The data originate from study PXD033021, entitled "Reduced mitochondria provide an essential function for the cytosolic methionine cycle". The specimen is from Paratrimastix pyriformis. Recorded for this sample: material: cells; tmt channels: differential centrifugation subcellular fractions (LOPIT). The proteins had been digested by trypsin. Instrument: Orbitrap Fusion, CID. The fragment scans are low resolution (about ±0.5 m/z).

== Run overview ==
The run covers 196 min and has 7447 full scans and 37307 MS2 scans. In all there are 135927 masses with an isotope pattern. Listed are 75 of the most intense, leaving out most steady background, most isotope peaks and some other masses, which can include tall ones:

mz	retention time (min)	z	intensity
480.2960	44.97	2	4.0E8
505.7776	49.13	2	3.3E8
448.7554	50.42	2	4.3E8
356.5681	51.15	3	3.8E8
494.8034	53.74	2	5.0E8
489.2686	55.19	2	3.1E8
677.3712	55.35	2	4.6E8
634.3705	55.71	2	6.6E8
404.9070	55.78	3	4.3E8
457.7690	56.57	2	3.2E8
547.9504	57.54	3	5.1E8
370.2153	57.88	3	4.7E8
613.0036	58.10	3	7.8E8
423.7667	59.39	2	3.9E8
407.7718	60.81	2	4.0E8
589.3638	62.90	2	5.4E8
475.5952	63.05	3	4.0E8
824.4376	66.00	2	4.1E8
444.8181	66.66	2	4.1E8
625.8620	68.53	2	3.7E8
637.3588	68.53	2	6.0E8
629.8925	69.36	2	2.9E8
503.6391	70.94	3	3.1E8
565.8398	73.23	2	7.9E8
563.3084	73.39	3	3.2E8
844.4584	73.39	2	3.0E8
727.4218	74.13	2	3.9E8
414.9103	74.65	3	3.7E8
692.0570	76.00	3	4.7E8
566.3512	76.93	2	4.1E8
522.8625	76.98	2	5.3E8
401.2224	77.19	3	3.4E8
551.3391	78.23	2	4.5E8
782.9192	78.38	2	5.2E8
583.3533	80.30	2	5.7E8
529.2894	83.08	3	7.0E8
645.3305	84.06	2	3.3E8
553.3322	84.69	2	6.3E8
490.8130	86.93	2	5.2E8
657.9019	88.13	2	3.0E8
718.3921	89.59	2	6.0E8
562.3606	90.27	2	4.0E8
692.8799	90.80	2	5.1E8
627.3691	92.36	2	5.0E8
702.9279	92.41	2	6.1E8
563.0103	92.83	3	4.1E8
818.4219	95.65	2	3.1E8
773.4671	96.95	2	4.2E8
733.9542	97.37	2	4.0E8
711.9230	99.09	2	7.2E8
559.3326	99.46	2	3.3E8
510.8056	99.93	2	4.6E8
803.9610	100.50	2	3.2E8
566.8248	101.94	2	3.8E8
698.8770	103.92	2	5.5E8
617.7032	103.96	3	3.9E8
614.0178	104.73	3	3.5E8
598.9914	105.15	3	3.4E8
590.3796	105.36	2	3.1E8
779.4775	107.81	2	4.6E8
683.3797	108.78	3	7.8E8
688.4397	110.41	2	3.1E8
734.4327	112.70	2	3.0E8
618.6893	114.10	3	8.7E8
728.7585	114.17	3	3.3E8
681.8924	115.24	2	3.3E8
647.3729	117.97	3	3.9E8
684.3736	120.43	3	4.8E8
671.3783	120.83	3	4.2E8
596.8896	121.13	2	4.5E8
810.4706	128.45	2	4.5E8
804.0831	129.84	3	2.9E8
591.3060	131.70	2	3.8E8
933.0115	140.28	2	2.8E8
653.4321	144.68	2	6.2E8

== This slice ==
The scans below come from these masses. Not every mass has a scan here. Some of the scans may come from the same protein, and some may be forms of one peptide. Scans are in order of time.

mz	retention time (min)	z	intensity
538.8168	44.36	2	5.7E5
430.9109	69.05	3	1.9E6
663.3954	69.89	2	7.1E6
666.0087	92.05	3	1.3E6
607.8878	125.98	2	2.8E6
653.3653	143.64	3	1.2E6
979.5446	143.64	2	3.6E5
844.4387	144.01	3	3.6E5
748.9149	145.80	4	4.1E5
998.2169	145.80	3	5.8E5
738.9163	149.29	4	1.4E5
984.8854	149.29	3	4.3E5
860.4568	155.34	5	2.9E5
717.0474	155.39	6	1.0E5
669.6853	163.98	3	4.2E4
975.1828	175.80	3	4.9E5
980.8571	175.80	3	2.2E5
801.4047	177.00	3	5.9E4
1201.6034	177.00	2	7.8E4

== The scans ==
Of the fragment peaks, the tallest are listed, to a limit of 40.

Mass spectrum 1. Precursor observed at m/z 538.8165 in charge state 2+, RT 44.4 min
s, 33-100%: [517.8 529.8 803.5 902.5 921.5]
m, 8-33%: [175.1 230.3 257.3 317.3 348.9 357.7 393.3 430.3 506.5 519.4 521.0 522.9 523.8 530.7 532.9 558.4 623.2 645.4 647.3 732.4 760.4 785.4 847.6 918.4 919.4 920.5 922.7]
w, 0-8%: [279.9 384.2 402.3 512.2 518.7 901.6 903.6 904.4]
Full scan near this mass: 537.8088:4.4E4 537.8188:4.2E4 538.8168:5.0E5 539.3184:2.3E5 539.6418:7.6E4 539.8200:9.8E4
Possible peptides:
#1 (tmt)-SLQSSAVR (0.99)
From: Glycosyl group 1 family protein (PAPYR_8754, A0ABQ8UA14)
Explained peaks: {"y1": 175.1, "y5": 519.4, "y6": 647.3, "y7": 760.4, "b1": 317.3, "b2": 430.3, "b3": 558.4, "b4": 645.4, "b5": 732.4, "b6": 803.5, "b7": 902.5, "b6-H2O": 785.4, "a2": 402.3, "precursor-H2O²⁺": 529.8, "b7 isotope": 903.6}

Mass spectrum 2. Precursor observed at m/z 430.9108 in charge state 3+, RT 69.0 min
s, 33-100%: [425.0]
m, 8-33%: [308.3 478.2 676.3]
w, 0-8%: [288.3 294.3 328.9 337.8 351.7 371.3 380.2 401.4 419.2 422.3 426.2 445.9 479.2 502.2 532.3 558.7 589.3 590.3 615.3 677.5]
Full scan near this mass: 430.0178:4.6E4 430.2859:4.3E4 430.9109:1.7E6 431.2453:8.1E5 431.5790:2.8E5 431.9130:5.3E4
Possible peptides:
#1 (tmt)-TFHSGMLLR (0.99)
From: Glycosyl group 1 family protein (PAPYR_8754, A0ABQ8UA14)
Explained peaks: {"y3": 401.4, "y4": 532.3, "y5": 589.3, "y6": 676.3, "b2": 478.2, "b3²⁺": 308.3, "b4²⁺": 351.7, "b5²⁺": 380.2, "b5-H2O²⁺": 371.3, "precursor-H2O³⁺": 425.0, "b2 isotope": 479.2, "y5 isotope": 590.3, "y6 isotope": 677.5}

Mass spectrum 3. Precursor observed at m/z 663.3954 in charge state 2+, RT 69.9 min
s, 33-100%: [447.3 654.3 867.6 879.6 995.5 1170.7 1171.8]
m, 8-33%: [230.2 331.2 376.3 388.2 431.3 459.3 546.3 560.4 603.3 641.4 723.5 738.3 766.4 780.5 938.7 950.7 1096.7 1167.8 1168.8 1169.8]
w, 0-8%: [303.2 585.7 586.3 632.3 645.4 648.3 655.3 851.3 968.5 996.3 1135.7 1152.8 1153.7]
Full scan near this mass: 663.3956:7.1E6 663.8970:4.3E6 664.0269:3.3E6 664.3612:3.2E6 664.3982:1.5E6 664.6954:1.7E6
Possible peptides:
#1 (tmt)-TGASGYLAK(tmt) (0.99)
From: Glycosyl group 1 family protein (PAPYR_8754, A0ABQ8UA14)
Explained peaks: {"y1": 376.3, "y2": 447.3, "y3": 560.4, "y4": 723.5, "y5": 780.5, "y6": 867.6, "y7": 938.7, "y8": 995.5, "b1": 331.2, "b2": 388.2, "b3": 459.3, "b4": 546.3, "b5": 603.3, "b6": 766.4, "b7": 879.6, "b8": 950.7, "b5-NH3": 586.3, "a1": 303.2, "a3": 431.3, "precursor-H2O²⁺": 654.3}

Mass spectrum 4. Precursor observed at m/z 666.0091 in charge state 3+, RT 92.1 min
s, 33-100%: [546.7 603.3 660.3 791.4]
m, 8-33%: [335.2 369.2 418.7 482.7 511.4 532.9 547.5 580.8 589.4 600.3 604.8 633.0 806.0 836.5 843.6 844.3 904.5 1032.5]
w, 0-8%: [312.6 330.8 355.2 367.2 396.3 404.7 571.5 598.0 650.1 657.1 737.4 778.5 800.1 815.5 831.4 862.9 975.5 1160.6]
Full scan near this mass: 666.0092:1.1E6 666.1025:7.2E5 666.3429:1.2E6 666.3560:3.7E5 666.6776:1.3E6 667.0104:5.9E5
Possible peptides:
#1 (tmt)-HPC(cam)LVQGAIMPLDC(cam)R (0.99)
From: Glycosyl group 1 family protein (PAPYR_8754, A0ABQ8UA14)
Explained peaks: {"y2": 335.2, "y5²⁺": 330.8, "y6": 791.4, "y6²⁺": 396.3, "y7": 904.5, "y8": 975.5, "y9": 1032.5, "y10": 1160.6, "y10²⁺": 580.8, "y14²⁺": 815.5, "b1": 367.2, "b3²⁺": 312.6, "b4": 737.4, "b4²⁺": 369.2, "b5": 836.5, "b5²⁺": 418.7, "b6²⁺": 482.7, "b7²⁺": 511.4, "b8²⁺": 546.7, "b9²⁺": 603.3, "b13²⁺": 831.4}

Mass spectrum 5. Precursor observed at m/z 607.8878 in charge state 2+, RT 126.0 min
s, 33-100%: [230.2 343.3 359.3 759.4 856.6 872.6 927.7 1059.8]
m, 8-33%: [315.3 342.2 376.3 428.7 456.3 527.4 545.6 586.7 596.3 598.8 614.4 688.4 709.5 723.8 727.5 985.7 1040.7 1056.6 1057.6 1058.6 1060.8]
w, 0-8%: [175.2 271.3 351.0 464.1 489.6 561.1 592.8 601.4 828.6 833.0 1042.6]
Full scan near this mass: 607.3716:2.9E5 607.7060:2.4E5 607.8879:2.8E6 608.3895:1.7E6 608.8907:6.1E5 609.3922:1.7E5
Possible peptides:
#1 (tmt)-ILASLEALR (0.99)
From: Glycosyl group 1 family protein (PAPYR_8754, A0ABQ8UA14)
Explained peaks: {"y1": 175.2, "y3": 359.3, "y5": 601.4, "y6": 688.4, "y7": 759.4, "y8": 872.6, "b1": 343.3, "b2": 456.3, "b3": 527.4, "b4": 614.4, "b5": 727.5, "b6": 856.6, "b7": 927.7, "b8": 1040.7, "y2-NH3": 271.3, "y3-NH3": 342.2, "b4-H2O": 596.3, "b5-H2O": 709.5, "a1": 315.3, "a6": 828.6, "precursor-H2O²⁺": 598.8}

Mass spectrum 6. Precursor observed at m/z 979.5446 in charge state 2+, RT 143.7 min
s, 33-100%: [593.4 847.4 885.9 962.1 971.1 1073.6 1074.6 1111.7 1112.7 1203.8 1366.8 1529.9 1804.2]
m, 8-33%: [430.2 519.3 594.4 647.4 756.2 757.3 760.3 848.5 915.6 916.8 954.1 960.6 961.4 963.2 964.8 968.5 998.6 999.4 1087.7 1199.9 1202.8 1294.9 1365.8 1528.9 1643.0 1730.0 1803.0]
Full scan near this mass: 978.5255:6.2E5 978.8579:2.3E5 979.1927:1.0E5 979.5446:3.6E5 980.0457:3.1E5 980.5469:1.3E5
Compared with scan 1, this peptide measures about 881.46 Da heavier. The peaks in common include scan 1's b2, y5, y6 and y7.
Possible peptides:
#1 (tmt)-SLYYELLSLQSSAVR (0.99)
From: Glycosyl group 1 family protein (PAPYR_8754, A0ABQ8UA14)
Explained peaks: {"y5": 519.3, "y6": 647.4, "y7": 760.3, "y8": 847.4, "y9": 960.6, "y10": 1073.6, "y11": 1202.8, "y12": 1365.8, "y13": 1528.9, "b2": 430.2, "b3": 593.4, "b6": 998.6, "b7": 1111.7, "b4 or y13-H2O²⁺": 756.2, "b3 isotope": 594.4, "y8 isotope": 848.5}

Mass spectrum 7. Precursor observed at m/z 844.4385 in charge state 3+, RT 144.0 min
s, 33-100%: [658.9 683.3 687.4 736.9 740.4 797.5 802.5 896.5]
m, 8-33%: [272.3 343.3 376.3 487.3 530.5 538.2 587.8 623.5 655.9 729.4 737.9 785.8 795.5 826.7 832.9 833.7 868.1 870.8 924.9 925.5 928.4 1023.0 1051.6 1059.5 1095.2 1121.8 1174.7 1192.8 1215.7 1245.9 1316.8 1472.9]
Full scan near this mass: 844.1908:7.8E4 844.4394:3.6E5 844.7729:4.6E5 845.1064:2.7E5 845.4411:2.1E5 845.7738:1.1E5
Possible peptides:
#1 (tmt)-MLSESAVGAVAAGVMMGGPVGSAPR (0.90)
From: Glycosyl group 1 family protein (PAPYR_8754, A0ABQ8UA14)
Explained peaks: {"y2": 272.3, "y3": 343.3, "y5": 487.3, "y7": 683.3, "y8": 740.4, "y9": 797.5, "y10": 928.4, "y11": 1059.5, "y11²⁺": 530.5, "y13": 1215.7, "b10": 1174.7, "b10²⁺": 587.8, "b11²⁺": 623.5, "b12": 1316.8, "b12²⁺": 658.9, "b13²⁺": 687.4, "b14": 1472.9, "b14²⁺": 736.9, "b15²⁺": 802.5, "b16²⁺": 868.1, "b17²⁺": 896.5, "b18²⁺": 924.9, "b20²⁺": 1023.0, "b21²⁺": 1051.6, "b22²⁺": 1095.2, "b23-H2O²⁺": 1121.8}

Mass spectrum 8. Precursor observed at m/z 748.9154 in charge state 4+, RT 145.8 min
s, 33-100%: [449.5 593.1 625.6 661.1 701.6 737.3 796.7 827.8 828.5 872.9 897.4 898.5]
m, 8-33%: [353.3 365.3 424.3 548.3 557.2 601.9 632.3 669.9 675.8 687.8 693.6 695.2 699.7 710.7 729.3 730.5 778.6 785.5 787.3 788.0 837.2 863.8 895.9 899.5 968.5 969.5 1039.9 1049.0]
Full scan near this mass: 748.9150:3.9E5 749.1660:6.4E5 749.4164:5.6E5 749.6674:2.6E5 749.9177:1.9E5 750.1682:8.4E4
Possible peptides:
#1 (tmt)-LESLLSGTTAQAATVAPAIAPAPTGAPMR (0.90)
From: Glycosyl group 1 family protein (PAPYR_8754, A0ABQ8UA14)
Explained peaks: {"y6": 632.3, "y7": 729.3, "y7²⁺": 365.3, "y9": 897.4, "y9²⁺": 449.5, "y10": 968.5, "y13²⁺": 625.6, "y14²⁺": 661.1, "y15²⁺": 710.7, "y17²⁺": 796.7, "y19²⁺": 895.9, "b5": 785.5, "b15²⁺": 837.2, "b16²⁺": 872.9, "b20²⁺": 1049.0, "b14-H2O²⁺": 778.6, "b20-H2O²⁺": 1039.9, "b12²⁺ or y15-H2O²⁺": 701.6, "b14²⁺ or y17-H2O²⁺": 787.3, "y7 isotope": 730.5, "y9 isotope": 898.5}

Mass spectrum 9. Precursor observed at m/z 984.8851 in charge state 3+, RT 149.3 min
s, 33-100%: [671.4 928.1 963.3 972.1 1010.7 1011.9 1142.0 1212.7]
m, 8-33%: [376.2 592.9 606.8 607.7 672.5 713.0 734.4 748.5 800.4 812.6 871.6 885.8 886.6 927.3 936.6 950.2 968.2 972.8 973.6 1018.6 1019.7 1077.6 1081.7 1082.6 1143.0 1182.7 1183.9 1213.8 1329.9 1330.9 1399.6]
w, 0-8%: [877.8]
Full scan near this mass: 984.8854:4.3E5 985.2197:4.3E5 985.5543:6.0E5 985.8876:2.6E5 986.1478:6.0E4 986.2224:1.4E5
Possible peptides:
#1 (tmt)-LLNGLYDGHPWQFTAPLEPVVK(tmt) (0.90)
From: Glycosyl group 1 family protein (PAPYR_8754, A0ABQ8UA14)
Explained peaks: {"y1": 376.2, "y4": 671.4, "y5": 800.4, "y7": 1010.7, "y8": 1081.7, "y9": 1182.7, "y10": 1329.9, "y15²⁺": 968.2, "b7": 1018.6, "b9": 1212.7, "b9²⁺": 606.8, "b11²⁺": 748.5, "b12²⁺": 812.6, "b13²⁺": 885.8, "b14²⁺": 936.6, "b15²⁺": 972.1, "b18²⁺": 1142.0, "b13-NH3²⁺": 877.8, "b15-H2O²⁺": 963.3, "y4 isotope": 672.5, "y7 isotope": 1011.9, "b7 isotope": 1019.7, "y8 isotope": 1082.6, "b9 isotope": 1213.8, "y10 isotope": 1330.9}

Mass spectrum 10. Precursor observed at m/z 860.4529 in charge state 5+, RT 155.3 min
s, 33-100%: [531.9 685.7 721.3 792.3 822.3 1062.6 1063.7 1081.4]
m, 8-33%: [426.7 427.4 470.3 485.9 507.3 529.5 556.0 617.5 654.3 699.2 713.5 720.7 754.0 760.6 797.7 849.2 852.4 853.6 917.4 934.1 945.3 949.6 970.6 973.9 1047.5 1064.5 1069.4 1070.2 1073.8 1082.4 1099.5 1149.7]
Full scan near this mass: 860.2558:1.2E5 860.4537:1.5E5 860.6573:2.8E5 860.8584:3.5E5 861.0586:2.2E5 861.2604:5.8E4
Possible peptides:
#1 (tmt)-ALLATSALSAQLADSSPAPAAPSSGPTDGSN(deam)QAPLPTFMK(tmt) (0.20)
#2 (tmt)-ALLATSALSAQLADSSPAPAAPSSGPTDGSNQ(deam)APLPTFMK(tmt) (0.15)
#3 (tmt)-ALLATSALSAQ(deam)LADSSPAPAAPSSGPTDGSNQAPLPTFMK(tmt) (0.10)
From: Glycosyl group 1 family protein (PAPYR_8754, A0ABQ8UA14), if the peptide is right
Explained peaks (top candidate): {"y2": 507.3, "y3": 654.3, "y5": 852.4, "y5²⁺": 426.7, "y7": 1062.6, "y7²⁺": 531.9, "b8": 970.6, "b12²⁺": 685.7, "b21²⁺": 1069.4, "y7 isotope": 1063.7}

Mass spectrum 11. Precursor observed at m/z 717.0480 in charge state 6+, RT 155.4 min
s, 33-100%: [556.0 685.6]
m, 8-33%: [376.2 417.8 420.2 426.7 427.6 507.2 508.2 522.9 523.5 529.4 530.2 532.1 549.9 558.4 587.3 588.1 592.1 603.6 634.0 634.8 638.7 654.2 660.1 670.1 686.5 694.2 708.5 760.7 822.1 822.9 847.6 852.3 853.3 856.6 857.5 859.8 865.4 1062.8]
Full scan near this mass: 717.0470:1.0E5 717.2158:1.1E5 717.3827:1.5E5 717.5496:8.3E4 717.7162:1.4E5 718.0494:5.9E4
Possible peptides:
#1 (tmt)-ALLATSALSAQLADSSPAPAAPSSGPTDGSNQAPLPTFMK(tmt) (0.60)
From: Glycosyl group 1 family protein (PAPYR_8754, A0ABQ8UA14), if the peptide is right
Explained peaks: {"y1": 376.2, "y2": 507.2, "y3": 654.2, "y5": 852.3, "y5²⁺": 426.7, "b7": 857.5, "b12²⁺": 685.6, "y5 isotope": 853.3}

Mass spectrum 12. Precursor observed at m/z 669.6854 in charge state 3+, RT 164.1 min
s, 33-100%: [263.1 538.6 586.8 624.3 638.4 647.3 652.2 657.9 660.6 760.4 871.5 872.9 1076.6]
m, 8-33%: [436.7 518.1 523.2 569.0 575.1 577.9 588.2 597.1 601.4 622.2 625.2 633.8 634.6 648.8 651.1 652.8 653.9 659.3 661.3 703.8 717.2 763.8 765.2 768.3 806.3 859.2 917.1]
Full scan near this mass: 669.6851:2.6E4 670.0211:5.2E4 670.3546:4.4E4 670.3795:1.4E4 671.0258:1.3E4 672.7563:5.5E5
Possible peptides:
#1 (tmt)-ALWGDVYNVLDDIER (0.90)
From: Glycosyl group 1 family protein (PAPYR_8754, A0ABQ8UA14)
Explained peaks: {"y5": 647.3, "y6": 760.4, "y9²⁺": 569.0, "b6": 871.5, "b7²⁺": 518.1, "b8²⁺": 575.1, "b9²⁺": 624.3, "b14²⁺": 917.1}

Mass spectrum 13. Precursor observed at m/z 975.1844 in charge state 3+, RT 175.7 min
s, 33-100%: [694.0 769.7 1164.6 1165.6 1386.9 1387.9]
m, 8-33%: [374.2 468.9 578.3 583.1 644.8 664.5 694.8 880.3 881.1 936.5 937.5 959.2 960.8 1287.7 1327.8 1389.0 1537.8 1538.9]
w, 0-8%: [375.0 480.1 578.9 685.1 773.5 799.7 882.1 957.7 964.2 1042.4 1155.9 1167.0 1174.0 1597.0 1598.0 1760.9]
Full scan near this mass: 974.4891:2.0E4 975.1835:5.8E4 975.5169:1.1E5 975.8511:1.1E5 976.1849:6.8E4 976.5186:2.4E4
Possible peptides:
#1 (tmt)-IMLADGETINVPLYPMPPYVSAFR (0.90)
From: Glycosyl group 1 family protein (PAPYR_8754, A0ABQ8UA14)
Explained peaks: {"y4": 480.1, "y8": 936.5, "y8²⁺": 468.9, "y10": 1164.6, "y10²⁺": 583.1, "y11": 1327.8, "y11²⁺": 664.5, "y13": 1537.8, "y13²⁺": 769.7, "b5": 773.5, "b10": 1287.7, "b11": 1386.9, "b11²⁺": 694.0, "b13": 1597.0, "b14²⁺": 880.3, "b8-H2O": 1042.4, "y8 isotope": 937.5, "b11 isotope": 1387.9, "b13 isotope": 1598.0}

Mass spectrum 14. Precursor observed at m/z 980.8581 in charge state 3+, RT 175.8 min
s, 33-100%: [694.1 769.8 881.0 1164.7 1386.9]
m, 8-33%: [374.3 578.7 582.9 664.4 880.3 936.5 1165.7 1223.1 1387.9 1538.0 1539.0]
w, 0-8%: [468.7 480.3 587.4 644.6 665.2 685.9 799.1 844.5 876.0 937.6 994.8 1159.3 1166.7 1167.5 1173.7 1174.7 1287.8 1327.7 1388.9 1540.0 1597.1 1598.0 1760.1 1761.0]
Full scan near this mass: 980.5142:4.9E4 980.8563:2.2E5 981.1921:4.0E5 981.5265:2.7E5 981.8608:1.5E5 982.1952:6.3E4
Possible peptides:
#1 (tmt)-IMLADGETINVPLYPM(ox)PPYVSAFR as its M+1 isotope (0.75)
#2 (tmt)-IM(ox)LADGETINVPLYPMPPYVSAFR as its M+1 isotope (0.05)
From: Glycosyl group 1 family protein (PAPYR_8754, A0ABQ8UA14), if the peptide is right
Explained peaks (top candidate): {"y4": 480.3, "y8": 936.5, "y8²⁺": 468.7, "b3": 587.4, "b9": 1173.7, "b10": 1287.8, "b10²⁺": 644.6, "b11": 1386.9, "b11²⁺": 694.1, "b13": 1597.1, "b13²⁺": 799.1, "b14": 1760.1, "b14²⁺": 880.3, "y8 isotope": 937.6, "b11 isotope": 1387.9, "b13 isotope": 1598.0}

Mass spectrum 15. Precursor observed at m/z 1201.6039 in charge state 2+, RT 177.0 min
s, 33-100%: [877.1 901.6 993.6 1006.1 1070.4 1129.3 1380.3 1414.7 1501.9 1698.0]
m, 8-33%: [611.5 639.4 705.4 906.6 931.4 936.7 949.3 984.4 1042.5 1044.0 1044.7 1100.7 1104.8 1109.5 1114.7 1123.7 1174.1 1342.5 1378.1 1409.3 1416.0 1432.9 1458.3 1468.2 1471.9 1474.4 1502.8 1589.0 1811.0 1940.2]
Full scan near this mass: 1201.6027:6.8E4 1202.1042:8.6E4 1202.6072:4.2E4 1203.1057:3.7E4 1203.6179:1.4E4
Possible peptides:
#1 (tmt)-WVTLDSPADEASPVLEAEPF (0.85)
From: Glycosyl group 1 family protein (PAPYR_8754, A0ABQ8UA14)
Explained peaks: {"y6": 705.4, "y8": 901.6, "y14": 1471.9, "b6": 931.4, "b11": 1414.7, "b12": 1501.9, "b14": 1698.0, "b15": 1811.0, "b16": 1940.2, "b12 isotope": 1502.8}

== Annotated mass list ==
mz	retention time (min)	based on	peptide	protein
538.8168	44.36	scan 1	(tmt)-SLQSSAVR	Glycosyl group 1 family protein (A0ABQ8UA14)
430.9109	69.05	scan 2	(tmt)-TFHSGMLLR	Glycosyl group 1 family protein (A0ABQ8UA14)
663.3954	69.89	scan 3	(tmt)-TGASGYLAK(tmt)	Glycosyl group 1 family protein (A0ABQ8UA14)
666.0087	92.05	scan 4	(tmt)-HPC(cam)LVQGAIMPLDC(cam)R	Glycosyl group 1 family protein (A0ABQ8UA14)
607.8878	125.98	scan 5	(tmt)-ILASLEALR	Glycosyl group 1 family protein (A0ABQ8UA14)
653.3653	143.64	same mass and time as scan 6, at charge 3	(tmt)-SLYYELLSLQSSAVR	Glycosyl group 1 family protein (A0ABQ8UA14)
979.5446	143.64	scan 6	(tmt)-SLYYELLSLQSSAVR	Glycosyl group 1 family protein (A0ABQ8UA14)
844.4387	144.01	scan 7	(tmt)-MLSESAVGAVAAGVMMGGPVGSAPR	Glycosyl group 1 family protein (A0ABQ8UA14)
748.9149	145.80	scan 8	(tmt)-LESLLSGTTAQAATVAPAIAPAPTGAPMR	Glycosyl group 1 family protein (A0ABQ8UA14)
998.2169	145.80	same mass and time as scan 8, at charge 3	(tmt)-LESLLSGTTAQAATVAPAIAPAPTGAPMR	Glycosyl group 1 family protein (A0ABQ8UA14)
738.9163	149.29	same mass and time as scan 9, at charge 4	(tmt)-LLNGLYDGHPWQFTAPLEPVVK(tmt)	Glycosyl group 1 family protein (A0ABQ8UA14)
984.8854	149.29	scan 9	(tmt)-LLNGLYDGHPWQFTAPLEPVVK(tmt)	Glycosyl group 1 family protein (A0ABQ8UA14)
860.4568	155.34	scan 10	(tmt)-ALLATSALSAQLADSSPAPAAPSSGPTDGSN(deam)QAPLPTFMK(tmt) (only a guess)	Glycosyl group 1 family protein (A0ABQ8UA14), if the peptide is right
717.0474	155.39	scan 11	(tmt)-ALLATSALSAQLADSSPAPAAPSSGPTDGSNQAPLPTFMK(tmt) (uncertain)	Glycosyl group 1 family protein (A0ABQ8UA14), if the peptide is right
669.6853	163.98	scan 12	(tmt)-ALWGDVYNVLDDIER	Glycosyl group 1 family protein (A0ABQ8UA14)
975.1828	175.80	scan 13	(tmt)-IMLADGETINVPLYPMPPYVSAFR	Glycosyl group 1 family protein (A0ABQ8UA14)
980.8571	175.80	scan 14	(tmt)-IMLADGETINVPLYPM(ox)PPYVSAFR as its M+1 isotope (uncertain)	Glycosyl group 1 family protein (A0ABQ8UA14), if the peptide is right
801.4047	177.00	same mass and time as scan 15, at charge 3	(tmt)-WVTLDSPADEASPVLEAEPF	Glycosyl group 1 family protein (A0ABQ8UA14)
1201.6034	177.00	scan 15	(tmt)-WVTLDSPADEASPVLEAEPF	Glycosyl group 1 family protein (A0ABQ8UA14)

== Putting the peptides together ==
- Scans 1, 2, 3, 4, 5, 6, 7, 8, 9, 12, 13 and 15: 12 peptides of Glycosyl group 1 family protein (PAPYR_8754, A0ABQ8UA14). These scans cover residues 169-183, 222-243, 466-485, 702-726, 800-823, 1234-1262, 1498-1506, 1509-1523, 1736-1750, 2022-2030 and 2143-2151 of its 2661 residues. Scans 10, 11 and 14 may belong here too.